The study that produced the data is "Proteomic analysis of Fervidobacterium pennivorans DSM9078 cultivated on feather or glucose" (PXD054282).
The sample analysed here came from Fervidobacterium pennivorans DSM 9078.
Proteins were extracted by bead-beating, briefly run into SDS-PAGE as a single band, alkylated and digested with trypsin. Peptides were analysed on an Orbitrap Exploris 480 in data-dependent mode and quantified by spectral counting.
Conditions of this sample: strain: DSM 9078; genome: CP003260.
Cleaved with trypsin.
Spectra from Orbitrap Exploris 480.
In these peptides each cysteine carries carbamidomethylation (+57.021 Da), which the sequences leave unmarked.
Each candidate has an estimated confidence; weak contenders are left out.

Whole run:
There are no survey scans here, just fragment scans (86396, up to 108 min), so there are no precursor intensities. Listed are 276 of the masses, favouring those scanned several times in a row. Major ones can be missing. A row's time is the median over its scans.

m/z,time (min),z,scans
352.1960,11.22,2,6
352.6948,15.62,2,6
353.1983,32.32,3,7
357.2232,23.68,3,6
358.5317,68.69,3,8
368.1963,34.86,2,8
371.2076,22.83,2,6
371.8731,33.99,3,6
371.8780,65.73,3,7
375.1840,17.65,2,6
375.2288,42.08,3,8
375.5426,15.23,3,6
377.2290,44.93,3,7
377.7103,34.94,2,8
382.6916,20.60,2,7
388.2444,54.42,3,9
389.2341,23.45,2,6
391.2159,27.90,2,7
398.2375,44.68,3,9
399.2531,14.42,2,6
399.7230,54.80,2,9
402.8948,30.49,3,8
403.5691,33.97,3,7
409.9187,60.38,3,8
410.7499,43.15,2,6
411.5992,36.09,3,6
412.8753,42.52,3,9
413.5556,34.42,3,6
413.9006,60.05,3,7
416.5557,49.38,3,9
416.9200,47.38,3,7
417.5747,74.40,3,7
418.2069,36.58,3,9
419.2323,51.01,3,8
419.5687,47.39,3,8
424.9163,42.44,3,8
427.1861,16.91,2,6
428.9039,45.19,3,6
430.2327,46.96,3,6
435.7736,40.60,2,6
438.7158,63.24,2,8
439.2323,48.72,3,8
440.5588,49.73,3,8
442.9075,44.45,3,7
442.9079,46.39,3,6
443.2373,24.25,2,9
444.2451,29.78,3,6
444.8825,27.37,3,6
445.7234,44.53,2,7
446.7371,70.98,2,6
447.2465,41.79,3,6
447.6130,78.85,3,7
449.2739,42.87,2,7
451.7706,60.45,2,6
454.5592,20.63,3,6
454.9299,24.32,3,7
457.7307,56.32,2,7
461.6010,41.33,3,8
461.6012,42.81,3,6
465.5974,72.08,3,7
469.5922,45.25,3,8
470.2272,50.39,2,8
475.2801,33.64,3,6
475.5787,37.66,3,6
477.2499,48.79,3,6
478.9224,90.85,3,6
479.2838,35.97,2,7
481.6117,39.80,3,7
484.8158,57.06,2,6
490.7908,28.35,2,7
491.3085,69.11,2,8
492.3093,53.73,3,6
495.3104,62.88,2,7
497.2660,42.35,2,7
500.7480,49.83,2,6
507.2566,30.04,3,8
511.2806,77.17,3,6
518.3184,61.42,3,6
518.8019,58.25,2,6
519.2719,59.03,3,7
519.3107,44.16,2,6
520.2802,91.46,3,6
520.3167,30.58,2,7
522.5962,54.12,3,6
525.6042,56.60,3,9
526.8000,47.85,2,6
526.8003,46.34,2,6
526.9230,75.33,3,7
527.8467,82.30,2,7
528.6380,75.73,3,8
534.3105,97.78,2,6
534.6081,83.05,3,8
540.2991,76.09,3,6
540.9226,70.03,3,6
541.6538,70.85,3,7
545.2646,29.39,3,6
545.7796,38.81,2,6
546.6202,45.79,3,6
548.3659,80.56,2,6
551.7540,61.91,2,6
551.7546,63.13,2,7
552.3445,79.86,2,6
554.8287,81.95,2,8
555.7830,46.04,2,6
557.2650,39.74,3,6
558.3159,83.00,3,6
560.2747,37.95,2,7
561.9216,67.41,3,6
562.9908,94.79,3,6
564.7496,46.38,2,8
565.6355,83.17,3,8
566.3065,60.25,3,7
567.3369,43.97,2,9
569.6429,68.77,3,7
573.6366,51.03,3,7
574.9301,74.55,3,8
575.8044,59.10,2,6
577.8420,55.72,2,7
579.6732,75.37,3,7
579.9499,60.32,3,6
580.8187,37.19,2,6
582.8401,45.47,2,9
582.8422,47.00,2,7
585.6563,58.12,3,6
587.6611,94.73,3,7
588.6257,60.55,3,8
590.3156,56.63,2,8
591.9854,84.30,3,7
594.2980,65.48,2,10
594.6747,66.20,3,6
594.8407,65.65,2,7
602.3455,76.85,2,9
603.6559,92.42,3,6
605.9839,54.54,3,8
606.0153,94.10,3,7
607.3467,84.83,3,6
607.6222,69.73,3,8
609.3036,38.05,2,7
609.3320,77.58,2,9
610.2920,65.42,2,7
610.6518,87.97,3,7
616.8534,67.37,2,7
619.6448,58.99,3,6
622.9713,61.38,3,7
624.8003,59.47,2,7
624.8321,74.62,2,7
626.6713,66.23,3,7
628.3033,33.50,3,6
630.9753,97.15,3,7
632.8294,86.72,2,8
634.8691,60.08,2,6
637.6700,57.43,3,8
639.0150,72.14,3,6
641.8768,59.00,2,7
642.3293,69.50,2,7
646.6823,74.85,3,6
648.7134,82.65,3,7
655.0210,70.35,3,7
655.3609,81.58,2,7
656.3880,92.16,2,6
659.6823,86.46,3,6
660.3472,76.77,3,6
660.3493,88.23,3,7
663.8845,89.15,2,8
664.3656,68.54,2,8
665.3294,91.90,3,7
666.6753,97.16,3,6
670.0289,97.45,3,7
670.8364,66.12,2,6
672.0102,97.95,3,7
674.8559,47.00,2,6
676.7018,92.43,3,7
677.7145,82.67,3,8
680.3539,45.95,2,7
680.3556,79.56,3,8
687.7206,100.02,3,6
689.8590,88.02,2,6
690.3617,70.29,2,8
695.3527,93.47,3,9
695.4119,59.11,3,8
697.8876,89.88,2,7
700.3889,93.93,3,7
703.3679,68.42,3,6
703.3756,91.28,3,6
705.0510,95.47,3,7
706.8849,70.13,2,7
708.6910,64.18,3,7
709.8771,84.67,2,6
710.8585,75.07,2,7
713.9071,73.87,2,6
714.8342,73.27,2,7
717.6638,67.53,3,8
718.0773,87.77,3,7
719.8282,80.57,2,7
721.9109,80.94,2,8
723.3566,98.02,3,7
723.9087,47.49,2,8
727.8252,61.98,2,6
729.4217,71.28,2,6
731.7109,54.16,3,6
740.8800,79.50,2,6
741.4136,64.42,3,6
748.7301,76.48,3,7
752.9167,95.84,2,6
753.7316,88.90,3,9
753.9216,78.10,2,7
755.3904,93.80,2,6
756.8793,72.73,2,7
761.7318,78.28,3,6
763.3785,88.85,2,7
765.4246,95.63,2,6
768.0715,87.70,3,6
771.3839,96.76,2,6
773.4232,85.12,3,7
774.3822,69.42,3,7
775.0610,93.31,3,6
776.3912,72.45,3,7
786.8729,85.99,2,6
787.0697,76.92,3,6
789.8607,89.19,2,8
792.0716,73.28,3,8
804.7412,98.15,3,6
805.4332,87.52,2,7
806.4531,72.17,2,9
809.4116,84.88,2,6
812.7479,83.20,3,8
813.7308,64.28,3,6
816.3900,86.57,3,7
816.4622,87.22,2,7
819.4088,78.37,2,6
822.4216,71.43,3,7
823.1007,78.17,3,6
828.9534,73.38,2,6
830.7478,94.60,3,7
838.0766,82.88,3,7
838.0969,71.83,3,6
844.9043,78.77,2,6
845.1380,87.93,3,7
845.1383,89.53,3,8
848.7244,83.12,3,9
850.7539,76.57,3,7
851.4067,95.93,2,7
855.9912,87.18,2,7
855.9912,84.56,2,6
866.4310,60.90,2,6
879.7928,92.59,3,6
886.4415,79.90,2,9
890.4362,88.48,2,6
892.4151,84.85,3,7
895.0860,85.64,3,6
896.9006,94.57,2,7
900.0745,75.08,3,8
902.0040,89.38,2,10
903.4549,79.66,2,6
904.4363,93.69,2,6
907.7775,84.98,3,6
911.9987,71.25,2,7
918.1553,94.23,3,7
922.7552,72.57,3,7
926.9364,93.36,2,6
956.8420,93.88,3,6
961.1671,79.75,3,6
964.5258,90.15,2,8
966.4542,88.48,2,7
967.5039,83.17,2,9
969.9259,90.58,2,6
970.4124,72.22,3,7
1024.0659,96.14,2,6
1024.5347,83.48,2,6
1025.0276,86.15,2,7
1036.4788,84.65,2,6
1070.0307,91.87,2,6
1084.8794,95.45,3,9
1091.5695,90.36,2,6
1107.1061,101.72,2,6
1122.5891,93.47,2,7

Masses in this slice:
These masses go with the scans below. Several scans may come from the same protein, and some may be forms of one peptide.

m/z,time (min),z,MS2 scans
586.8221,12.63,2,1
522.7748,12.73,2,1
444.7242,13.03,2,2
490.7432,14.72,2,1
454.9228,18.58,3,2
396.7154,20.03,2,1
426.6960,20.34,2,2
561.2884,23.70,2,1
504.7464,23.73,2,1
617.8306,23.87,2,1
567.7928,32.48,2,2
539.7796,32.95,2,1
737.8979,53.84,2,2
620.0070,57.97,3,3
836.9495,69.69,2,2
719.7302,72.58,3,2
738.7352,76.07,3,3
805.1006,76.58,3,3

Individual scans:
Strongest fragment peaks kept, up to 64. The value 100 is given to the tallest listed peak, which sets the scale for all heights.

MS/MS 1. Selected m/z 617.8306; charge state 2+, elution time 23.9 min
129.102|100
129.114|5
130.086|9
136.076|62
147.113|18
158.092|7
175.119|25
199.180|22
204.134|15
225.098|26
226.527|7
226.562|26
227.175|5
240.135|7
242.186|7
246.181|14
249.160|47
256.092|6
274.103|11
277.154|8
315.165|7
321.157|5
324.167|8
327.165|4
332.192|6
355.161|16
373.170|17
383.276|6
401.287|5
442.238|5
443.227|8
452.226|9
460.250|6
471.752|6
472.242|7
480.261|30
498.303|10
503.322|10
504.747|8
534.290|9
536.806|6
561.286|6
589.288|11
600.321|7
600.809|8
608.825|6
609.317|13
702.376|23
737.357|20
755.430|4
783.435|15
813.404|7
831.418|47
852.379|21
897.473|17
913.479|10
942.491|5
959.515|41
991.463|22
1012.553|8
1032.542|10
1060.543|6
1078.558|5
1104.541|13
Suggested sequence: IIRDGVENYR
Certainty: 99%
Runners-up: n/a
From: NADH:ubiquinone oxidoreductase, NADH-binding (51 kD) subunit (Ferpe_0861, H9UBT2)
What each peak is: 129.11 = immonium R | 136.08 = immonium Y | 158.09 = y1-NH3 | 175.12 = y1 | 199.18 = a2 | 227.18 = b2 | 321.16 = y2-NH3 | 383.28 = b3 | 442.24 = int IRDG | 452.23 = y3 | 498.30 = b4 | 504.75 = y8 2+ | 561.29 = y9 2+ | 608.83 = parent-H2O 2+ | 609.32 = parent-NH3 2+ | 737.36 = y6 | 783.44 = b7 | 852.38 = y7 | 897.47 = b8 | 991.46 = y8-NH3 | 1032.54 = a9 | 1060.54 = b9 | 1104.54 = y9-NH3

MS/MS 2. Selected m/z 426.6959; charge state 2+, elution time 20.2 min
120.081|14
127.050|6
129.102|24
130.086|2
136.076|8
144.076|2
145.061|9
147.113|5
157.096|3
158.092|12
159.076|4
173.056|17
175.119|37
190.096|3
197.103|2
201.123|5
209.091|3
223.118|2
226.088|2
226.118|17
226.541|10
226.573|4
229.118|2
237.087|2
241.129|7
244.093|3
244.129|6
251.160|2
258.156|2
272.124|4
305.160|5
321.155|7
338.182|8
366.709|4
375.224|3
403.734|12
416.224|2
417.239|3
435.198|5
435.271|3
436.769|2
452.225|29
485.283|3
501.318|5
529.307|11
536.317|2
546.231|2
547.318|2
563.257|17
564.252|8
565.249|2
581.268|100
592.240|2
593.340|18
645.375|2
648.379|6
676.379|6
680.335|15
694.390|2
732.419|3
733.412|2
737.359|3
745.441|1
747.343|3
Relative to scan 1, this peptide measures about 382.27 Da lighter. Shared peaks include that scan's y1, y3 and y6.
Suggested sequence: DGVENYR
Certainty: 99%
Runners-up: n/a
From: NADH:ubiquinone oxidoreductase, NADH-binding (51 kD) subunit (Ferpe_0861, H9UBT2)
What each peak is: 129.10 = int GV-CO | 136.08 = immonium Y | 145.06 = a2 | 157.10 = int GV | 158.09 = y1-NH3 | 173.06 = b2 | 175.12 = y1 | 201.12 = int VE-CO | 229.12 = int VE | 244.09 = int EN | 244.13 = a3 | 272.12 = b3 | 321.16 = y2-NH3 | 338.18 = y2 | 435.20 = y3-NH3 | 452.23 = y3 | 563.26 = y4-H2O | 581.27 = y4 | 680.34 = y5 | 737.36 = y6
Likely also present: TRGTIFR [z=2] - 258.16 = b2 | 416.22 = b4 | 435.27 = y3 | 529.31 = b5 | 536.32 = y4 | 593.34 = y5 | 676.38 = b6

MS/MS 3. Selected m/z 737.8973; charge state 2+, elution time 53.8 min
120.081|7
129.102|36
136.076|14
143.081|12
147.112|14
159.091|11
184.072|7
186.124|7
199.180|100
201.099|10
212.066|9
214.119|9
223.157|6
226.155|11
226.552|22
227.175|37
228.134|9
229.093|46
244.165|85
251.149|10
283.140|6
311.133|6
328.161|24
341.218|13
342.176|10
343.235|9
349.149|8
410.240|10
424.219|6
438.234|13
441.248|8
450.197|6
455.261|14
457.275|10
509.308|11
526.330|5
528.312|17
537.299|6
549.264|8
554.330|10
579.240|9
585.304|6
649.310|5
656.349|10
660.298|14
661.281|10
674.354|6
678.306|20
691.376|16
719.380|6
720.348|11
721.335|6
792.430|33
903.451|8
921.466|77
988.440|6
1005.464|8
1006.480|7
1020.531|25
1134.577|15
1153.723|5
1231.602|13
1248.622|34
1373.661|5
Suggested sequence: LINNVETYANVPK
Certainty: 99%
Runners-up: n/a
From: NADH:ubiquinone oxidoreductase, NADH-binding (51 kD) subunit (Ferpe_0861, H9UBT2)
What each peak is: 129.10 = y1-H2O | 136.08 = immonium Y | 147.11 = y1 | 186.12 = int NV-CO | 199.18 = a2 | 201.10 = int NN-CO | 214.12 = int NV | 226.16 = y2-H2O | 227.18 = b2 | 228.13 = int IN | 229.09 = int NN | 244.17 = y2 | 328.16 = int NNV | 341.22 = b3 | 342.18 = int INN | 343.24 = y3 | 349.15 = int YAN | 438.23 = b4-NH3 | 441.25 = int INNV | 450.20 = int TYAN | 455.26 = b4 | 457.28 = y4 | 528.31 = y5 | 537.30 = b5-NH3 | 554.33 = b5 | 674.35 = y6-NH3 | 691.38 = y6 | 792.43 = y7 | 903.45 = y8-H2O | 921.47 = y8 | 1020.53 = y9 | 1134.58 = y10 | 1231.60 = y11-NH3 | 1248.62 = y11

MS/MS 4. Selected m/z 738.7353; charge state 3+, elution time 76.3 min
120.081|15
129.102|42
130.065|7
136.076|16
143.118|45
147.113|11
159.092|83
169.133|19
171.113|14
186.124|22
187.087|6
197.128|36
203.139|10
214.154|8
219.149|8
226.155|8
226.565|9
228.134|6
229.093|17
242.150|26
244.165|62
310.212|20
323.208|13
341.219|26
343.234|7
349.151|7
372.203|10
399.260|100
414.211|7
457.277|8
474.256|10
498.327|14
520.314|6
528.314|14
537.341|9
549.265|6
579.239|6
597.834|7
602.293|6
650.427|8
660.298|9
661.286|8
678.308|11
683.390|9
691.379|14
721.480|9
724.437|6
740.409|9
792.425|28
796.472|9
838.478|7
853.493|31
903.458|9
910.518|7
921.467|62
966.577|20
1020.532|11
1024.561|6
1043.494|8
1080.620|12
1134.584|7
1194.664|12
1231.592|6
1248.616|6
Against scan 3, the neutral mass is about 739.40 Da heavier. Shared peaks include scan 3's y4, y5, y6, y7, y8, y9, y10 and y11. Moved by the same mass: that scan's b2 to 966.58 (b9 here), b3 to 1080.62 (b10 here), b4 to 1194.66 (b11 here).
Suggested sequence: GLWGKPTLINNVETYANVPK
Certainty: 99%
Runners-up: n/a
From: NADH:ubiquinone oxidoreductase, NADH-binding (51 kD) subunit (Ferpe_0861, H9UBT2)
What each peak is: 129.10 = y1-H2O | 136.08 = immonium Y | 143.12 = a2 | 147.11 = y1 | 159.09 = immonium W | 169.13 = int VP-CO | 171.11 = b2 | 186.12 = int GK | 197.13 = int VP | 226.16 = y2-H2O | 228.13 = int IN | 229.09 = int NN | 244.17 = y2 | 341.22 = int LIN | 343.23 = y3 | 349.15 = int YAN | 372.20 = int WGK | 414.21 = b4 | 457.28 = y4 | 528.31 = y5 | 597.83 = b11 2+ | 691.38 = y6 | 740.41 = b7 | 792.43 = y7 | 853.49 = b8 | 903.46 = y8-H2O | 921.47 = y8 | 966.58 = b9 | 1020.53 = y9 | 1080.62 = b10 | 1134.58 = y10 | 1194.66 = b11 | 1231.59 = y11-NH3 | 1248.62 = y11

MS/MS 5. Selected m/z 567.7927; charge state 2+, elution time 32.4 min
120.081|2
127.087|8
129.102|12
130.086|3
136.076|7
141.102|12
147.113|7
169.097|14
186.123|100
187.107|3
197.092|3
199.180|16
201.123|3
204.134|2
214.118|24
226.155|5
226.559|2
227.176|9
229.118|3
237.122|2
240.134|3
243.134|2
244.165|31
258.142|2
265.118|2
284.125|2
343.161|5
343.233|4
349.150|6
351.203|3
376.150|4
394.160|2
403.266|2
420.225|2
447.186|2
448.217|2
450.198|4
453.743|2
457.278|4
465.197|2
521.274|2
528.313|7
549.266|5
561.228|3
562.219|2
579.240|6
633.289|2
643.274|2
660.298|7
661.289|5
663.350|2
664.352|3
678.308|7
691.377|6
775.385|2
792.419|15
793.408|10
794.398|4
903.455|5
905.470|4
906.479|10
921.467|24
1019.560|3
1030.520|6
Against scan 3, this peptide measures about 340.21 Da lighter. Shared peaks include scan 3's y1, y2, y3, y4, y5, y6, y7 and y8. Shifted by that mass: that scan's b5 to 214.12 (b2 here).
Suggested sequence: NVETYANVPK
Certainty: 99%
Runners-up: n/a
From: NADH:ubiquinone oxidoreductase, NADH-binding (51 kD) subunit (Ferpe_0861, H9UBT2)
What each peak is: 129.10 = y1-H2O | 130.09 = y1-NH3 | 136.08 = immonium Y | 147.11 = y1 | 186.12 = a2 | 197.09 = b2-NH3 | 201.12 = int VE-CO | 214.12 = b2 | 226.16 = y2-H2O | 229.12 = int VE | 237.12 = int TY-CO | 244.17 = y2 | 265.12 = int TY | 343.16 = b3 | 343.23 = y3 | 349.15 = int YAN | 376.15 = int ETY-H2O | 394.16 = int ETY | 448.22 = int YANV | 450.20 = int TYAN | 457.28 = y4 | 465.20 = int ETYA | 528.31 = y5 | 660.30 = b6-H2O | 678.31 = b6 | 691.38 = y6 | 792.42 = y7 | 903.46 = y8-H2O | 921.47 = y8

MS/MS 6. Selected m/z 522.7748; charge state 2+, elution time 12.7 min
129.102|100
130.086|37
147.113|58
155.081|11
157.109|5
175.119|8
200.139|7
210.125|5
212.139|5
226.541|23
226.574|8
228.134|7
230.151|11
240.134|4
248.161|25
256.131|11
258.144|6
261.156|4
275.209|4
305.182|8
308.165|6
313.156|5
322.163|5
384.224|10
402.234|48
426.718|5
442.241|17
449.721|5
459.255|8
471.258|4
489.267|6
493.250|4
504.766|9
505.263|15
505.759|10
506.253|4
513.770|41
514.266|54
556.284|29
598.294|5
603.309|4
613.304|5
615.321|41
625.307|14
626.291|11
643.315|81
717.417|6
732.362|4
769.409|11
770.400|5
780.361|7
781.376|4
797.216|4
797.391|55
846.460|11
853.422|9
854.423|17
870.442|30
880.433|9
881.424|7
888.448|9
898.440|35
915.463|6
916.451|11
Suggested sequence: RGVENSPGTK
Certainty: 99%
Runners-up: n/a
From: NADH:ubiquinone oxidoreductase, NADH-binding (51 kD) subunit (Ferpe_0861, H9UBT2)
What each peak is: 129.10 = y1-H2O | 130.09 = y1-NH3 | 147.11 = y1 | 155.08 = int PG | 230.15 = y2-H2O | 248.16 = y2 | 256.13 = int PGT | 305.18 = y3 | 313.16 = b6-H2O 2+ | 322.16 = b6 2+ | 384.22 = y4-H2O | 402.23 = y4 | 442.24 = b4 | 449.72 = b9 2+ | 471.26 = y5-H2O | 489.27 = y5 | 513.77 = parent-H2O 2+ | 514.27 = parent-NH3 2+ | 556.28 = b5 | 603.31 = y6 | 615.32 = a6 | 625.31 = b6-H2O | 626.29 = b6-NH3 | 643.32 = b6 | 780.36 = b8-NH3 | 797.39 = b8 | 870.44 = a9 | 880.43 = b9-H2O | 888.45 = y9 | 898.44 = b9

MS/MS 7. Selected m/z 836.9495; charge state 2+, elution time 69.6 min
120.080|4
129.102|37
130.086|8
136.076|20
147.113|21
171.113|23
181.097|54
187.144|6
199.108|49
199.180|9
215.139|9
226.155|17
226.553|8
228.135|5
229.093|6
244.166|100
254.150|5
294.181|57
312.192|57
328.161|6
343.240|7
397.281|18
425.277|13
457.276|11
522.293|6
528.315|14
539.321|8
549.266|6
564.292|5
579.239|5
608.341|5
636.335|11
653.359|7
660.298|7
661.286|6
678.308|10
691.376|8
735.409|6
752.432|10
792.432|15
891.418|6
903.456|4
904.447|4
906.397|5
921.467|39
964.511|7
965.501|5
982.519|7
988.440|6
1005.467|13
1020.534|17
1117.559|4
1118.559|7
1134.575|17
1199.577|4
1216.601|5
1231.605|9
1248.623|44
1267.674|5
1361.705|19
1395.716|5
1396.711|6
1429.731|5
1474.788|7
Compared with scan 3, the neutral mass is about 198.10 Da heavier. Shared peaks include scan 3's y4, y5, y6, y7, y8, y9, y10 and y11. Shifted by that mass: that scan's b2 to 425.28 (b4 here), b3 to 539.32 (b5 here), b4 to 653.36 (b6 here), b5 to 752.43 (b7 here).
Suggested sequence: PTLINNVETYANVPK
Certainty: 99%
Runners-up: n/a
From: NADH:ubiquinone oxidoreductase, NADH-binding (51 kD) subunit (Ferpe_0861, H9UBT2)
What each peak is: 129.10 = y1-H2O | 130.09 = y1-NH3 | 136.08 = immonium Y | 147.11 = y1 | 171.11 = a2 | 181.10 = b2-H2O | 187.14 = int TL-CO | 199.11 = b2 | 215.14 = int TL | 226.16 = y2-H2O | 228.14 = int IN | 229.09 = int NN | 244.17 = y2 | 294.18 = b3-H2O | 312.19 = b3 | 328.16 = int NNV | 397.28 = a4 | 425.28 = b4 | 457.28 = y4 | 522.29 = b5-NH3 | 528.32 = y5 | 539.32 = b5 | 636.34 = b6-NH3 | 653.36 = b6 | 691.38 = y6 | 735.41 = b7-NH3 | 752.43 = b7 | 792.43 = y7 | 903.46 = y8-H2O | 904.45 = y8-NH3 | 921.47 = y8 | 964.51 = b9-H2O | 965.50 = b9-NH3 | 982.52 = b9 | 1020.53 = y9 | 1117.56 = y10-NH3 | 1134.58 = y10 | 1231.61 = y11-NH3 | 1248.62 = y11 | 1361.71 = y12 | 1429.73 = b13 | 1474.79 = y13

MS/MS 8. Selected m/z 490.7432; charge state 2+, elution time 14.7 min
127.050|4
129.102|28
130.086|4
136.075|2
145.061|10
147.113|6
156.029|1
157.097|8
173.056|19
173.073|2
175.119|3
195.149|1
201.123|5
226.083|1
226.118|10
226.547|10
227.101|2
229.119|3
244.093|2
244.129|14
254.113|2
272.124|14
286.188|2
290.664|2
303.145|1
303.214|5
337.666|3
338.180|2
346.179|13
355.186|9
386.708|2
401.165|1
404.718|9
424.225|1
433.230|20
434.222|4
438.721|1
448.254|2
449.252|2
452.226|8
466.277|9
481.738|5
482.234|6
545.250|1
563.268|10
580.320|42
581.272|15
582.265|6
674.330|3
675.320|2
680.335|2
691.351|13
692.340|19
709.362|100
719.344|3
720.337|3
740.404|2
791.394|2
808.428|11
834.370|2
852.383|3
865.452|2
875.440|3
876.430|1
Against scan 2, this peptide measures about 128.09 Da heavier. The peaks in common include scan 2's b2 and b3. Shifted by that mass: scan 2's y1 to 303.21 (y2 here), y2 to 466.28 (y3 here), y3 to 580.32 (y4 here), y4 to 709.36 (y5 here), y5 to 808.43 (y6 here).
Suggested sequence: DGVENYRK
Certainty: 99%
Runners-up: n/a
From: NADH:ubiquinone oxidoreductase, NADH-binding (51 kD) subunit (Ferpe_0861, H9UBT2)
What each peak is: 129.10 = y1-H2O | 130.09 = y1-NH3 | 136.08 = immonium Y | 145.06 = a2 | 147.11 = y1 | 157.10 = int GV | 173.06 = b2 | 201.12 = int VE-CO | 226.08 = int EN-H2O | 229.12 = int VE | 244.09 = int EN | 244.13 = a3 | 254.11 = b3-H2O | 272.12 = b3 | 286.19 = y2-NH3 | 290.66 = y4 2+ | 303.21 = y2 | 346.18 = y5-H2O 2+ | 355.19 = y5 2+ | 401.17 = b4 | 404.72 = y6 2+ | 424.23 = y7-H2O 2+ | 433.23 = y7 2+ | 449.25 = y3-NH3 | 466.28 = y3 | 481.74 = parent-H2O 2+ | 482.23 = parent-NH3 2+ | 580.32 = y4 | 691.35 = y5-H2O | 692.34 = y5-NH3 | 709.36 = y5 | 808.43 = y6 | 834.37 = b7 | 865.45 = y7

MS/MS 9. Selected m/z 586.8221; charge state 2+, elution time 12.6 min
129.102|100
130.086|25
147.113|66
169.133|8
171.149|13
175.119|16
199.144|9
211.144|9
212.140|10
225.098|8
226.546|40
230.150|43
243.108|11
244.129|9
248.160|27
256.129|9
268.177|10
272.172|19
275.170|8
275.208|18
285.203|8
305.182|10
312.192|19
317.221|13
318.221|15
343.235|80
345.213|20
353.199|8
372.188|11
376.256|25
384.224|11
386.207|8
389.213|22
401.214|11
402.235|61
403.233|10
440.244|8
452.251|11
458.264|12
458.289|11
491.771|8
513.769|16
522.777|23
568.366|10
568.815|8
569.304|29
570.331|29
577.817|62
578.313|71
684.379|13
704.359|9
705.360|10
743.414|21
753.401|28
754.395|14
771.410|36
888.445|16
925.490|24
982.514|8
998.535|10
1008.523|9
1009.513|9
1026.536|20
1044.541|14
Relative to scan 6, this peptide measures about 128.09 Da heavier. The peaks in common include that scan's y1, y2, y3, y4 and y9. Shifted by that mass, divided by the ion's charge: that scan's b4 to 570.33 (b5 here), b5 to 684.38 (b6 here), b6 to 771.41 (b7 here), b6 2+ to 386.21 (b7 2+ here), b8 to 925.49 (b9 here).
Suggested sequence: KRGVENSPGTK
Certainty: 99%
Runners-up: n/a
From: NADH:ubiquinone oxidoreductase, NADH-binding (51 kD) subunit (Ferpe_0861, H9UBT2)
What each peak is: 129.10 = y1-H2O | 130.09 = y1-NH3 | 147.11 = y1 | 230.15 = y2-H2O | 248.16 = y2 | 256.13 = int PGT | 268.18 = b2-NH3 | 285.20 = b2 | 305.18 = y3 | 384.22 = y4-H2O | 386.21 = b7 2+ | 402.24 = y4 | 513.77 = b10 2+ | 522.78 = y10 2+ | 570.33 = b5 | 577.82 = parent-H2O 2+ | 578.31 = parent-NH3 2+ | 684.38 = b6 | 743.41 = a7 | 753.40 = b7-H2O | 771.41 = b7 | 888.45 = y9 | 925.49 = b9 | 998.54 = a10 | 1008.52 = b10-H2O | 1009.51 = b10-NH3 | 1026.54 = b10 | 1044.54 = y10

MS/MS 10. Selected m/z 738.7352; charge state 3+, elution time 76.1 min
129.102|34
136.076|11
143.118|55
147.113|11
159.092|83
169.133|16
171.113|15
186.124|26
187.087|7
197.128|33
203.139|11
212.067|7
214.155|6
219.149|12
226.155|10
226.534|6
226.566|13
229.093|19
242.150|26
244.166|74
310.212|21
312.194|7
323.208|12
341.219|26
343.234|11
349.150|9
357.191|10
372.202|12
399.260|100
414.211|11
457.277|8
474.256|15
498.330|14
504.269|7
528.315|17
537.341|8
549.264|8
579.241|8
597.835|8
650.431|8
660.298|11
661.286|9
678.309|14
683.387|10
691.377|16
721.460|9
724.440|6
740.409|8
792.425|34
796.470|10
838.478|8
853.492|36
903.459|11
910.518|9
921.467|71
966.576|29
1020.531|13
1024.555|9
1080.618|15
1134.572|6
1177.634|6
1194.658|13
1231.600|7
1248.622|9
Same precursor as scan 4 and at about the same time. Recurring here: scan 4's y4, y5, y6, y7, y8, y9, y10 and y11.
Suggested sequence: GLWGKPTLINNVETYANVPK
Certainty: 99%
Runners-up: n/a
From: NADH:ubiquinone oxidoreductase, NADH-binding (51 kD) subunit (Ferpe_0861, H9UBT2)
What each peak is: 129.10 = y1-H2O | 136.08 = immonium Y | 143.12 = a2 | 147.11 = y1 | 159.09 = immonium W | 169.13 = int VP-CO | 171.11 = b2 | 186.12 = int GK | 197.13 = int VP | 226.16 = y2-H2O | 229.09 = int NN | 244.17 = y2 | 312.19 = int PTL | 341.22 = int LIN | 343.23 = y3 | 349.15 = int YAN | 357.19 = b3 | 372.20 = int WGK | 414.21 = b4 | 457.28 = y4 | 528.32 = y5 | 597.84 = b11 2+ | 691.38 = y6 | 740.41 = b7 | 792.43 = y7 | 853.49 = b8 | 903.46 = y8-H2O | 921.47 = y8 | 966.58 = b9 | 1020.53 = y9 | 1080.62 = b10 | 1134.57 = y10 | 1177.63 = b11-NH3 | 1194.66 = b11 | 1231.60 = y11-NH3 | 1248.62 = y11

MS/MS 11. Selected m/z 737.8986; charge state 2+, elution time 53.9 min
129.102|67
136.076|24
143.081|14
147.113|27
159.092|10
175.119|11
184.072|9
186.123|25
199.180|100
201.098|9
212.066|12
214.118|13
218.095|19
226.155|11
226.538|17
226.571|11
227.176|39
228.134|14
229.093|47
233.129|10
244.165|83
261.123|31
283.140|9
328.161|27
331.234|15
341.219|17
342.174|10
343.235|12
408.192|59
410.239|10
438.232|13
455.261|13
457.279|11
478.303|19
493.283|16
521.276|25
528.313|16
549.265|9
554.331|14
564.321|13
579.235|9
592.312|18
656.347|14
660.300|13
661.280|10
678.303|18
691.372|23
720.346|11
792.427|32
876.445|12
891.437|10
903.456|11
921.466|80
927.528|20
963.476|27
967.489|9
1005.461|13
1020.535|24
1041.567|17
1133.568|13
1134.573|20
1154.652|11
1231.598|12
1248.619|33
Same precursor as scan 3 and at about the same time. Shared peaks include that scan's y4, y5, y6, y7, y8, y9, y10 and y11.
Suggested sequence: LINNVETYANVPK
Certainty: 99%
Runners-up: n/a
From: NADH:ubiquinone oxidoreductase, NADH-binding (51 kD) subunit (Ferpe_0861, H9UBT2)
What each peak is: 129.10 = y1-H2O | 136.08 = immonium Y | 147.11 = y1 | 186.12 = int NV-CO | 199.18 = a2 | 201.10 = int NN-CO | 214.12 = int NV | 226.16 = y2-H2O | 227.18 = b2 | 228.13 = int IN | 229.09 = int NN | 244.17 = y2 | 328.16 = int NNV | 341.22 = b3 | 342.17 = int INN | 343.24 = y3 | 438.23 = b4-NH3 | 455.26 = b4 | 457.28 = y4 | 528.31 = y5 | 554.33 = b5 | 691.37 = y6 | 792.43 = y7 | 903.46 = y8-H2O | 921.47 = y8 | 1020.54 = y9 | 1134.57 = y10 | 1231.60 = y11-NH3 | 1248.62 = y11

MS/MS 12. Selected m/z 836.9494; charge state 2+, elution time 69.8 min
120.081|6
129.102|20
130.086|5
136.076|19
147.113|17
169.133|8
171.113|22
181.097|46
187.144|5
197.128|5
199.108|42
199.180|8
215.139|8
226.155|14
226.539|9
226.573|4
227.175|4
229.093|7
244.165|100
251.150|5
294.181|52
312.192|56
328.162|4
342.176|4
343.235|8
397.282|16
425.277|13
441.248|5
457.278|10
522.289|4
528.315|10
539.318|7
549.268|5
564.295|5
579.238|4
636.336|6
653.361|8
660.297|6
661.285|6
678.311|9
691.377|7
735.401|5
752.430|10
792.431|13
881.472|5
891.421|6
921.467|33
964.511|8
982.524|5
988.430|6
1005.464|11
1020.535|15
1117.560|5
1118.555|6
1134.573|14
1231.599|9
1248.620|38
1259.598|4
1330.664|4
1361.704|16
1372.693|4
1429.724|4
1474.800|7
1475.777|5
Same precursor as scan 7 and at about the same time. The peaks in common include scan 7's y6, y7, y8, y9, y10, y11, y12 and y13.
Suggested sequence: PTLINNVETYANVPK
Certainty: 99%
Runners-up: n/a
From: NADH:ubiquinone oxidoreductase, NADH-binding (51 kD) subunit (Ferpe_0861, H9UBT2)
What each peak is: 129.10 = y1-H2O | 130.09 = y1-NH3 | 136.08 = immonium Y | 147.11 = y1 | 169.13 = int VP-CO | 171.11 = a2 | 181.10 = b2-H2O | 187.14 = int TL-CO | 197.13 = int VP | 199.11 = b2 | 199.18 = int LI-CO | 215.14 = int TL | 226.16 = y2-H2O | 227.18 = int LI | 229.09 = int NN | 244.17 = y2 | 294.18 = b3-H2O | 312.19 = b3 | 328.16 = int NNV | 342.18 = int INN | 343.24 = y3 | 397.28 = a4 | 425.28 = b4 | 441.25 = int INNV | 457.28 = y4 | 522.29 = b5-NH3 | 528.32 = y5 | 539.32 = b5 | 636.34 = b6-NH3 | 653.36 = b6 | 691.38 = y6 | 735.40 = b7-NH3 | 752.43 = b7 | 792.43 = y7 | 881.47 = b8 | 921.47 = y8 | 964.51 = b9-H2O | 982.52 = b9 | 1020.54 = y9 | 1117.56 = y10-NH3 | 1118.56 = y10-NH3 isotope | 1134.57 = y10 | 1231.60 = y11-NH3 | 1248.62 = y11 | 1330.66 = b12 | 1361.70 = y12 | 1429.72 = b13 | 1474.80 = y13

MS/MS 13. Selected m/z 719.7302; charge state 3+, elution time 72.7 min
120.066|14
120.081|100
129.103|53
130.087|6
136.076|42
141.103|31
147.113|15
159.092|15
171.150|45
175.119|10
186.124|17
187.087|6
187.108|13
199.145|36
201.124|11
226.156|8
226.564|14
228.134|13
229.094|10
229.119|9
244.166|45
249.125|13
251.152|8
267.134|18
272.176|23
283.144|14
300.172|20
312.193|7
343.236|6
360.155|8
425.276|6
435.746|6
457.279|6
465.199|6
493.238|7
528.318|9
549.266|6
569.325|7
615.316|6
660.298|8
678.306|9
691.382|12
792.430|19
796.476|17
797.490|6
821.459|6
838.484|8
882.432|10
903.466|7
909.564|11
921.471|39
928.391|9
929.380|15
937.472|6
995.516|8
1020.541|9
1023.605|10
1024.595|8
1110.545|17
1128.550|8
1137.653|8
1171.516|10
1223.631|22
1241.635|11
Against scan 10, this peptide measures about 57.02 Da lighter. The peaks in common include scan 10's y2, y3, y4, y5, y6, y7, y8 and y9. Moved by the same mass: that scan's b3 to 300.17 (b2 here), b8 to 796.48 (b7 here), b9 to 909.56 (b8 here), b10 to 1023.61 (b9 here), b11 to 1137.65 (b10 here).
Suggested sequence: LWGKPTLINNVETYANVPK
Certainty: 99%
Runners-up: n/a
From: NADH:ubiquinone oxidoreductase, NADH-binding (51 kD) subunit (Ferpe_0861, H9UBT2)
What each peak is: 129.10 = y1-H2O | 130.09 = y1-NH3 | 136.08 = immonium Y | 147.11 = y1 | 159.09 = immonium W | 226.16 = y2-H2O | 244.17 = y2 | 272.18 = a2 | 300.17 = b2 | 312.19 = int PTL | 343.24 = y3 | 425.28 = int PTLI | 457.28 = y4 | 465.20 = int ETYA | 528.32 = y5 | 569.33 = b10 2+ | 691.38 = y6 | 792.43 = y7 | 796.48 = b7 | 903.47 = y8-H2O | 909.56 = b8 | 921.47 = y8 | 1020.54 = y9 | 1023.61 = b9 | 1137.65 = b10

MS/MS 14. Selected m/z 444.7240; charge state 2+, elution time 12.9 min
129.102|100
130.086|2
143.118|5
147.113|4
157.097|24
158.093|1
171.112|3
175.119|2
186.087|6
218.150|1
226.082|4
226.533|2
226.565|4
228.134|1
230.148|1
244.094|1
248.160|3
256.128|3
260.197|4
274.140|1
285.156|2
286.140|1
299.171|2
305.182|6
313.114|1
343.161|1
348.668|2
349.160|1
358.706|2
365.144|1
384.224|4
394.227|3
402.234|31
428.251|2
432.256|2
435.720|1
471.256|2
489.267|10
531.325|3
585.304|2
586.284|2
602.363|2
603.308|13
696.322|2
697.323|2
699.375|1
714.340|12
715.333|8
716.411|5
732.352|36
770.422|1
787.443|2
Relative to scan 6, this peptide measures about 156.10 Da lighter. Recurring here: that scan's y1, y2, y3, y4, y5 and y6. Moved by the same mass: that scan's b4 to 286.14 (b3 here), y9 to 732.35 (y7 here).
Suggested sequence: GVENSPGTK
Certainty: 99%
Runners-up: n/a
From: NADH:ubiquinone oxidoreductase, NADH-binding (51 kD) subunit (Ferpe_0861, H9UBT2)
What each peak is: 129.10 = a2 | 130.09 = y1-NH3 | 147.11 = y1 | 157.10 = b2 | 226.08 = int EN-H2O | 230.15 = y2-H2O | 244.09 = int EN | 248.16 = y2 | 256.13 = int PGT | 286.14 = b3 | 305.18 = y3 | 343.16 = int VEN | 384.22 = y4-H2O | 402.23 = y4 | 435.72 = parent-H2O 2+ | 471.26 = y5-H2O | 489.27 = y5 | 585.30 = y6-H2O | 586.28 = y6-NH3 | 603.31 = y6 | 714.34 = y7-H2O | 732.35 = y7
Likely also present: VANAVKER [z=2] - 171.11 = b2 | 175.12 = y1 | 285.16 = b3 | 432.26 = y3 | 531.33 = y4 | 602.36 = y5 | 787.44 = y7

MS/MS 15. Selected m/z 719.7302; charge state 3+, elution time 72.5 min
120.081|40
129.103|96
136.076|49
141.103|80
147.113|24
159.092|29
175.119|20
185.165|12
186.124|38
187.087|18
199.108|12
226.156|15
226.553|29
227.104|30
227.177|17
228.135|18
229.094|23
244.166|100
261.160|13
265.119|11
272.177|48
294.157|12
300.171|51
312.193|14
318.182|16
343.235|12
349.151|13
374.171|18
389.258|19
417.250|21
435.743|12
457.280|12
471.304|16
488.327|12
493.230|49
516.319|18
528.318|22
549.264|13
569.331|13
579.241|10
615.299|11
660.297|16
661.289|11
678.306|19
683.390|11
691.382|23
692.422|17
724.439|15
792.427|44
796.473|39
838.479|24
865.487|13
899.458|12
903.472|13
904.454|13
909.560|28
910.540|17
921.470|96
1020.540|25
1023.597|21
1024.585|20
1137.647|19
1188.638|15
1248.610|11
Same precursor as scan 13 and at about the same time. The peaks in common include scan 13's y2, y3, y4, y5, y6, y7, y8 and y9.
Suggested sequence: LWGKPTLINNVETYANVPK
Certainty: 99%
Runners-up: n/a
From: NADH:ubiquinone oxidoreductase, NADH-binding (51 kD) subunit (Ferpe_0861, H9UBT2)
What each peak is: 129.10 = y1-H2O | 136.08 = immonium Y | 147.11 = y1 | 159.09 = immonium W | 186.12 = int GK | 199.11 = int PT | 226.16 = y2-H2O | 227.18 = int LI | 228.14 = int IN | 229.09 = int NN | 244.17 = y2 | 265.12 = int TY | 272.18 = a2 | 300.17 = b2 | 312.19 = int PTL | 343.24 = y3 | 349.15 = int YAN | 457.28 = y4 | 493.23 = int VETY | 528.32 = y5 | 569.33 = b10 2+ | 683.39 = b6 | 691.38 = y6 | 792.43 = y7 | 796.47 = b7 | 899.46 = b16-NH3 2+ | 909.56 = b8 | 921.47 = y8 | 1020.54 = y9 | 1023.60 = b9 | 1137.65 = b10

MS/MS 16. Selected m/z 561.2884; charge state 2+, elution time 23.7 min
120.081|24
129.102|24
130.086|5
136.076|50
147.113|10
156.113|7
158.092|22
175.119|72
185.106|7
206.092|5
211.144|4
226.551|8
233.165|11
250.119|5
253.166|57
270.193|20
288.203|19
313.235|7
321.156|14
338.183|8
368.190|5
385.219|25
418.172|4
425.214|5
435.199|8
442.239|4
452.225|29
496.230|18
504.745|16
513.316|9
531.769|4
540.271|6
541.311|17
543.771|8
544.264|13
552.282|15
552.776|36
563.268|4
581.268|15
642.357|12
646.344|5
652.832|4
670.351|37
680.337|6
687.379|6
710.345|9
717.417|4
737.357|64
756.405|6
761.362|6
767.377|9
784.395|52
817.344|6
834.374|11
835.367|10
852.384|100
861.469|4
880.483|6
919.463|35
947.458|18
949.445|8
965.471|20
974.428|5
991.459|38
Compared with scan 1, the neutral mass is about 113.08 Da lighter. Shared peaks include that scan's y1, y3, y6, y7 and y8 2+. Moved by the same mass: that scan's b3 to 270.19 (b2 here), b4 to 385.22 (b3 here), b7 to 670.35 (b6 here), b8 to 784.40 (b7 here), b9 to 947.46 (b8 here).
Suggested sequence: IRDGVENYR
Certainty: 99%
Runners-up: n/a
From: NADH:ubiquinone oxidoreductase, NADH-binding (51 kD) subunit (Ferpe_0861, H9UBT2)
What each peak is: 136.08 = immonium Y | 158.09 = y1-NH3 | 175.12 = y1 | 253.17 = b2-NH3 | 270.19 = b2 | 321.16 = y2-NH3 | 338.18 = y2 | 368.19 = b3-NH3 | 385.22 = b3 | 425.21 = b4-NH3 | 435.20 = y3-NH3 | 442.24 = b4 | 452.23 = y3 | 496.23 = y8-NH3 2+ | 504.75 = y8 2+ | 513.32 = a5 | 541.31 = b5 | 552.28 = parent-H2O 2+ | 552.78 = parent-NH3 2+ | 581.27 = y4 | 642.36 = a6 | 670.35 = b6 | 680.34 = y5 | 737.36 = y6 | 784.40 = b7 | 834.37 = y7-H2O | 852.38 = y7 | 919.46 = a8 | 947.46 = b8 | 991.46 = y8-NH3

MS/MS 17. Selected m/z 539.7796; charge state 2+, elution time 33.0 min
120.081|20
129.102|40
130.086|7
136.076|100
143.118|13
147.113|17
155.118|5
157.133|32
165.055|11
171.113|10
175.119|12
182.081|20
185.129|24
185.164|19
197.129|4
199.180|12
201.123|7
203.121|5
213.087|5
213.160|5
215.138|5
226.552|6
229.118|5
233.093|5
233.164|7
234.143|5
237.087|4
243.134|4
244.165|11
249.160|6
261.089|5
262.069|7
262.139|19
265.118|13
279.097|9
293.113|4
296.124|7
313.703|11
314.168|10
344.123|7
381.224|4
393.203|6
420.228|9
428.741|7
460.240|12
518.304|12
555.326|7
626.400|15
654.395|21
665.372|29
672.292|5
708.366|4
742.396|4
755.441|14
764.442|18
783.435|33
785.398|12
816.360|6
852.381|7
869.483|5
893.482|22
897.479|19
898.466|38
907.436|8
Against scan 1, the neutral mass is about 156.10 Da lighter. Recurring here: that scan's b7 and b8. Shifted by that mass: scan 1's y3 to 296.12 (y2 here).
Suggested sequence: IIRDGVENY
Certainty: 99%
Runners-up: n/a
From: NADH:ubiquinone oxidoreductase, NADH-binding (51 kD) subunit (Ferpe_0861, H9UBT2)
What each peak is: 136.08 = immonium Y | 182.08 = y1 | 199.18 = a2 | 279.10 = y2-NH3 | 296.12 = y2 | 555.33 = b5 | 626.40 = a6 | 654.40 = b6 | 755.44 = a7 | 783.44 = b7 | 852.38 = y7 | 869.48 = a8 | 897.48 = b8

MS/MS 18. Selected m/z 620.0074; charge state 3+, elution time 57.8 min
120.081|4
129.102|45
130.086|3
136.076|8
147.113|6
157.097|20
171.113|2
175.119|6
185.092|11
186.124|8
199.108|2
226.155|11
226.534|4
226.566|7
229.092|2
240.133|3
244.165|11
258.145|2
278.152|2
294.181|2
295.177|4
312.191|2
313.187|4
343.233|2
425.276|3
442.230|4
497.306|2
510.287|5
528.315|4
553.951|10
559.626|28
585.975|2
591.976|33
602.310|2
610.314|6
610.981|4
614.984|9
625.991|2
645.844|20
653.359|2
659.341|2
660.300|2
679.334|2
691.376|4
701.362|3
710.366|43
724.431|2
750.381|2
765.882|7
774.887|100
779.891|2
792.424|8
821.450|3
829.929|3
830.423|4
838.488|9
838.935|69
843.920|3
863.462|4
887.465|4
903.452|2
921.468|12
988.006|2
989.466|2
Relative to scan 7, this peptide measures about 185.12 Da heavier. Shared peaks include that scan's y1, y2, y5, y6, y7 and y8. Moved by the same mass: scan 7's b3 to 497.31 (b5 here), b5 to 724.43 (b7 here), b6 to 838.49 (b8 here).
Suggested sequence: GKPTLINNVETYANVPK
Certainty: 90%
Runners-up: n/a
From: NADH:ubiquinone oxidoreductase, NADH-binding (51 kD) subunit (Ferpe_0861, H9UBT2)
What each peak is: 129.10 = y1-H2O | 130.09 = y1-NH3 | 136.08 = immonium Y | 147.11 = y1 | 186.12 = b2 | 226.16 = y2-H2O | 244.17 = y2 | 343.23 = y3 | 497.31 = b5 | 528.32 = y5 | 691.38 = y6 | 701.36 = b13 2+ | 724.43 = b7 | 792.42 = y7 | 821.45 = b8-NH3 | 838.49 = b8 | 903.45 = y8-H2O | 921.47 = y8

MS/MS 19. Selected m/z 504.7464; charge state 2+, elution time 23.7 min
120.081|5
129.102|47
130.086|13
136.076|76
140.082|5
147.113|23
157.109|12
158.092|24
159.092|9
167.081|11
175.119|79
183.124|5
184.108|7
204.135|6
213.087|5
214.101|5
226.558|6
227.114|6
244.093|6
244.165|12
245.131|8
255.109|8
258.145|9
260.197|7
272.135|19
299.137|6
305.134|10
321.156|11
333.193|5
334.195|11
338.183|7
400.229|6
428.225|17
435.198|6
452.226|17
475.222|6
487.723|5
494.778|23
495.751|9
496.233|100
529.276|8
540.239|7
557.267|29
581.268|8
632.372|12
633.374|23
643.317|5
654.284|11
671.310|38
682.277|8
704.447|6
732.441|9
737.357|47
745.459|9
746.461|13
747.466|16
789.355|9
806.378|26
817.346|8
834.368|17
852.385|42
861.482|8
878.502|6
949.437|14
Compared with scan 16, this peptide measures about 113.08 Da lighter. The peaks in common include that scan's y1, y2, y3, y4, y6 and y7. Shifted by that mass: that scan's b3 to 272.14 (b2 here), b5 to 428.23 (b4 here), b6 to 557.27 (b5 here), b7 to 671.31 (b6 here), b8 to 834.37 (b7 here).
Suggested sequence: RDGVENYR
Certainty: 99%
Runners-up: n/a
From: NADH:ubiquinone oxidoreductase, NADH-binding (51 kD) subunit (Ferpe_0861, H9UBT2)
What each peak is: 136.08 = immonium Y | 157.11 = y1-H2O | 158.09 = y1-NH3 | 175.12 = y1 | 244.09 = int EN | 255.11 = b2-NH3 | 272.14 = b2 | 321.16 = y2-NH3 | 338.18 = y2 | 400.23 = a4 | 428.23 = b4 | 435.20 = y3-NH3 | 452.23 = y3 | 496.23 = parent-NH3 2+ | 529.28 = a5 | 540.24 = b5-NH3 | 557.27 = b5 | 581.27 = y4 | 643.32 = a6 | 654.28 = b6-NH3 | 671.31 = b6 | 737.36 = y6 | 806.38 = a7 | 817.35 = b7-NH3 | 834.37 = b7 | 852.39 = y7

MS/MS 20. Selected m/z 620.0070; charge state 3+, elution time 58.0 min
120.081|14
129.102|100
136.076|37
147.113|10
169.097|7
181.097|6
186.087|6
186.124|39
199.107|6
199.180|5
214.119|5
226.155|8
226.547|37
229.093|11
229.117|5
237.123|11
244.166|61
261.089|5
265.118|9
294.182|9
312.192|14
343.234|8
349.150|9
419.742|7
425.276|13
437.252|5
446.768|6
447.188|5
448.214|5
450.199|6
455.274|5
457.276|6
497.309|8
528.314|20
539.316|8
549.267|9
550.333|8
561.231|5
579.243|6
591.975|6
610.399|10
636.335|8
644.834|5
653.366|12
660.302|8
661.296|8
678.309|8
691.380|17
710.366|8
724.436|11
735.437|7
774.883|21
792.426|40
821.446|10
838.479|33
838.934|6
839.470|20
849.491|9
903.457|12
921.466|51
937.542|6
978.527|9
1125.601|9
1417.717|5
The same precursor as scan 18 and at about the same time. Shared peaks include that scan's b8, y1, y2, y3, y5, y6, y7 and y8.
Suggested sequence: GKPTLINNVETYANVPK
Certainty: 99%
Runners-up: n/a
From: NADH:ubiquinone oxidoreductase, NADH-binding (51 kD) subunit (Ferpe_0861, H9UBT2)
What each peak is: 129.10 = y1-H2O | 136.08 = immonium Y | 147.11 = y1 | 169.10 = b2-NH3 | 181.10 = int PT-H2O | 186.09 = int AN | 186.12 = b2 | 199.11 = int PT | 214.12 = int NV | 226.16 = y2-H2O | 229.09 = int NN | 229.12 = int VE | 237.12 = int TY-CO | 244.17 = y2 | 265.12 = int TY | 294.18 = int PTL-H2O | 312.19 = int PTL | 343.23 = y3 | 349.15 = int YAN | 419.74 = b8 2+ | 425.28 = int PTLI | 450.20 = int TYAN | 457.28 = y4 | 497.31 = b5 | 528.31 = y5 | 539.32 = int PTLIN | 610.40 = b6 | 653.37 = int PTLINN | 691.38 = y6 | 724.44 = b7 | 792.43 = y7 | 821.45 = b8-NH3 | 838.48 = b8 | 903.46 = y8-H2O | 921.47 = y8 | 937.54 = b9

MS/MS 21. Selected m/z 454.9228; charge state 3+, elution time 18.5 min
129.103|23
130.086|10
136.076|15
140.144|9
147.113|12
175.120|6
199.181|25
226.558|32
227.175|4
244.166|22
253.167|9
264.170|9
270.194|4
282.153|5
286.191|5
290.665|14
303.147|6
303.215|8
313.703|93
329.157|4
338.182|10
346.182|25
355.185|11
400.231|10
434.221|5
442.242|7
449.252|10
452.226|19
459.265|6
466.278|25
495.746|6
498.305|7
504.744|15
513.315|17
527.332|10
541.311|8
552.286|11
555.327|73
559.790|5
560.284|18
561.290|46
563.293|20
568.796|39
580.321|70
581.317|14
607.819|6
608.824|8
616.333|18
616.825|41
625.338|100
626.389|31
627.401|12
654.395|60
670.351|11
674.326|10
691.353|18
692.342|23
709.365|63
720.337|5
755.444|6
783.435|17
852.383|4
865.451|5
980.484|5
Relative to scan 1, this peptide measures about 128.10 Da heavier. Shared peaks include scan 1's b2, b4 and b7. Shifted by that mass, divided by the ion's charge: scan 1's y1 to 303.22 (y2 here), y3 to 580.32 (y4 here), y6 to 865.45 (y7 here), y7 to 980.48 (y8 here), y8 2+ to 568.80 (y9 2+ here).
Suggested sequence: IIRDGVENYRK
Certainty: 99%
Runners-up: n/a
From: NADH:ubiquinone oxidoreductase, NADH-binding (51 kD) subunit (Ferpe_0861, H9UBT2)
What each peak is: 129.10 = y1-H2O | 130.09 = y1-NH3 | 136.08 = immonium Y | 147.11 = y1 | 199.18 = a2 | 227.18 = b2 | 270.19 = int IR | 282.15 = y4-NH3 2+ | 286.19 = y2-NH3 | 290.67 = y4 2+ | 303.22 = y2 | 329.16 = int RDG | 346.18 = y5-H2O 2+ | 355.19 = y5 2+ | 442.24 = int IRDG | 466.28 = y3 | 498.31 = b4 | 527.33 = a5 | 555.33 = b5 | 559.79 = y9-H2O 2+ | 560.28 = y9-NH3 2+ | 563.29 = y4-NH3 | 568.80 = y9 2+ | 580.32 = y4 | 608.82 = b10 2+ | 616.33 = y10-H2O 2+ | 616.83 = y10-NH3 2+ | 625.34 = y10 2+ | 654.40 = b6 | 691.35 = y5-H2O | 692.34 = y5-NH3 | 709.37 = y5 | 755.44 = a7 | 783.44 = b7 | 865.45 = y7 | 980.48 = y8

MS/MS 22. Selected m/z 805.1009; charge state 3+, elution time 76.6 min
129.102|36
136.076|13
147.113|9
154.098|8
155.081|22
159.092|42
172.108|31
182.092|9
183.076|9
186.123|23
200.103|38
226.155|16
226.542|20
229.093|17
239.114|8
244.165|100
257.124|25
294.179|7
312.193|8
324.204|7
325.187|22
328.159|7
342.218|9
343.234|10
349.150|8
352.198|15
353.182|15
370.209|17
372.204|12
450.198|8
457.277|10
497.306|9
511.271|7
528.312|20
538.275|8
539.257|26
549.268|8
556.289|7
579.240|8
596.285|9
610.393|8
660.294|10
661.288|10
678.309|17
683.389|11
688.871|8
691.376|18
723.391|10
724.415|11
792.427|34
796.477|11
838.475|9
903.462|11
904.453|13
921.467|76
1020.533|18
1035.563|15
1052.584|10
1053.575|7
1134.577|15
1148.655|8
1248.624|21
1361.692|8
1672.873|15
Compared with scan 4, this peptide measures about 199.10 Da heavier. Recurring here: scan 4's y4, y5, y6, y7, y8, y9, y10 and y11. Shifted by that mass: that scan's b2 to 370.21 (b4 here), b8 to 1052.58 (b10 here).
Suggested sequence: QAGLWGKPTLINNVETYANVPK
Certainty: 99%
Runners-up: n/a
From: NADH:ubiquinone oxidoreductase, NADH-binding (51 kD) subunit (Ferpe_0861, H9UBT2)
What each peak is: 129.10 = y1-H2O | 136.08 = immonium Y | 147.11 = y1 | 159.09 = immonium W | 172.11 = a2 | 182.09 = b2-H2O | 183.08 = b2-NH3 | 186.12 = int GK | 200.10 = b2 | 226.16 = y2-H2O | 229.09 = int NN | 239.11 = b3-H2O | 244.17 = y2 | 257.12 = b3 | 294.18 = int PTL-H2O | 312.19 = int PTL | 328.16 = int NNV | 343.23 = y3 | 349.15 = int YAN | 352.20 = b4-H2O | 353.18 = b4-NH3 | 370.21 = b4 | 372.20 = int WGK | 450.20 = int TYAN | 457.28 = y4 | 528.31 = y5 | 538.28 = b5-H2O | 539.26 = b5-NH3 | 556.29 = b5 | 596.29 = b6-NH3 | 688.87 = b13-NH3 2+ | 691.38 = y6 | 723.39 = b7-H2O | 792.43 = y7 | 903.46 = y8-H2O | 921.47 = y8 | 1020.53 = y9 | 1035.56 = b10-NH3 | 1052.58 = b10 | 1134.58 = y10 | 1148.66 = b11-NH3 | 1248.62 = y11 | 1361.69 = y12 | 1672.87 = y15

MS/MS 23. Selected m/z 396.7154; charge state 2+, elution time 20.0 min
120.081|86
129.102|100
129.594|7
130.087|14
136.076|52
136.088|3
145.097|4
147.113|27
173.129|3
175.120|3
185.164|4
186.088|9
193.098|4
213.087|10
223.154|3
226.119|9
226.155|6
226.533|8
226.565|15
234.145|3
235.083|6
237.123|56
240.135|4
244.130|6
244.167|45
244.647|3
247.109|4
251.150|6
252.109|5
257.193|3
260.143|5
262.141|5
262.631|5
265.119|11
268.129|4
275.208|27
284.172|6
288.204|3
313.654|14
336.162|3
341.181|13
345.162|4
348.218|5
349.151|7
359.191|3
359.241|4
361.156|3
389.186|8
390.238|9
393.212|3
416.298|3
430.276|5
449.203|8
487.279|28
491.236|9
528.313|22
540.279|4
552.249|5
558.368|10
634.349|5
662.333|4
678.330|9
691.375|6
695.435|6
Relative to scan 5, the neutral mass is about 342.15 Da lighter. Recurring here: that scan's y1, y2, y5 and y6.
Suggested sequence: TYANVPK
Certainty: 95%
Runners-up: n/a
From: NADH:ubiquinone oxidoreductase, NADH-binding (51 kD) subunit (Ferpe_0861, H9UBT2)
What each peak is: 129.10 = y1-H2O | 130.09 = y1-NH3 | 136.08 = immonium Y | 147.11 = y1 | 226.16 = y2-H2O | 237.12 = a2 | 244.17 = y2 | 247.11 = b2-H2O | 265.12 = b2 | 349.15 = int YAN | 528.31 = y5 | 691.38 = y6

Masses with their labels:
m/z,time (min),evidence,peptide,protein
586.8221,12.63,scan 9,KRGVENSPGTK,"NADH:ubiquinone oxidoreductase, NADH-binding (51 kD) subunit (H9UBT2)"
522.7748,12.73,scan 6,RGVENSPGTK,"NADH:ubiquinone oxidoreductase, NADH-binding (51 kD) subunit (H9UBT2)"
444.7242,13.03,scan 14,GVENSPGTK,"NADH:ubiquinone oxidoreductase, NADH-binding (51 kD) subunit (H9UBT2)"
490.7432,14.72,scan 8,DGVENYRK,"NADH:ubiquinone oxidoreductase, NADH-binding (51 kD) subunit (H9UBT2)"
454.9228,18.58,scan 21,IIRDGVENYRK,"NADH:ubiquinone oxidoreductase, NADH-binding (51 kD) subunit (H9UBT2)"
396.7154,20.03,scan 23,TYANVPK,"NADH:ubiquinone oxidoreductase, NADH-binding (51 kD) subunit (H9UBT2)"
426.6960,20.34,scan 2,DGVENYR,"NADH:ubiquinone oxidoreductase, NADH-binding (51 kD) subunit (H9UBT2)"
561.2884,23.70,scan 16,IRDGVENYR,"NADH:ubiquinone oxidoreductase, NADH-binding (51 kD) subunit (H9UBT2)"
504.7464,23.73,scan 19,RDGVENYR,"NADH:ubiquinone oxidoreductase, NADH-binding (51 kD) subunit (H9UBT2)"
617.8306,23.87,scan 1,IIRDGVENYR,"NADH:ubiquinone oxidoreductase, NADH-binding (51 kD) subunit (H9UBT2)"
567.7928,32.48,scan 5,NVETYANVPK,"NADH:ubiquinone oxidoreductase, NADH-binding (51 kD) subunit (H9UBT2)"
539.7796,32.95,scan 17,IIRDGVENY,"NADH:ubiquinone oxidoreductase, NADH-binding (51 kD) subunit (H9UBT2)"
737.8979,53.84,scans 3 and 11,LINNVETYANVPK,"NADH:ubiquinone oxidoreductase, NADH-binding (51 kD) subunit (H9UBT2)"
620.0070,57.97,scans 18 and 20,GKPTLINNVETYANVPK,"NADH:ubiquinone oxidoreductase, NADH-binding (51 kD) subunit (H9UBT2)"
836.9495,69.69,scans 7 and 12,PTLINNVETYANVPK,"NADH:ubiquinone oxidoreductase, NADH-binding (51 kD) subunit (H9UBT2)"
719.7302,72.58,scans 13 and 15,LWGKPTLINNVETYANVPK,"NADH:ubiquinone oxidoreductase, NADH-binding (51 kD) subunit (H9UBT2)"
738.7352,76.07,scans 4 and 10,GLWGKPTLINNVETYANVPK,"NADH:ubiquinone oxidoreductase, NADH-binding (51 kD) subunit (H9UBT2)"
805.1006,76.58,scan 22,QAGLWGKPTLINNVETYANVPK,"NADH:ubiquinone oxidoreductase, NADH-binding (51 kD) subunit (H9UBT2)"

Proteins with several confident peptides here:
- Scans 1, 2, 3, 4, 5, 6, 7, 8, 9, 10, 11, 12, 13, 14, 15, 16, 17, 18, 19, 20, 21, 22 and 23: 18 peptides of NADH:ubiquinone oxidoreductase, NADH-binding (51 kD) subunit (Ferpe_0861, H9UBT2). These scans cover residues 347-389 of its 634 residues.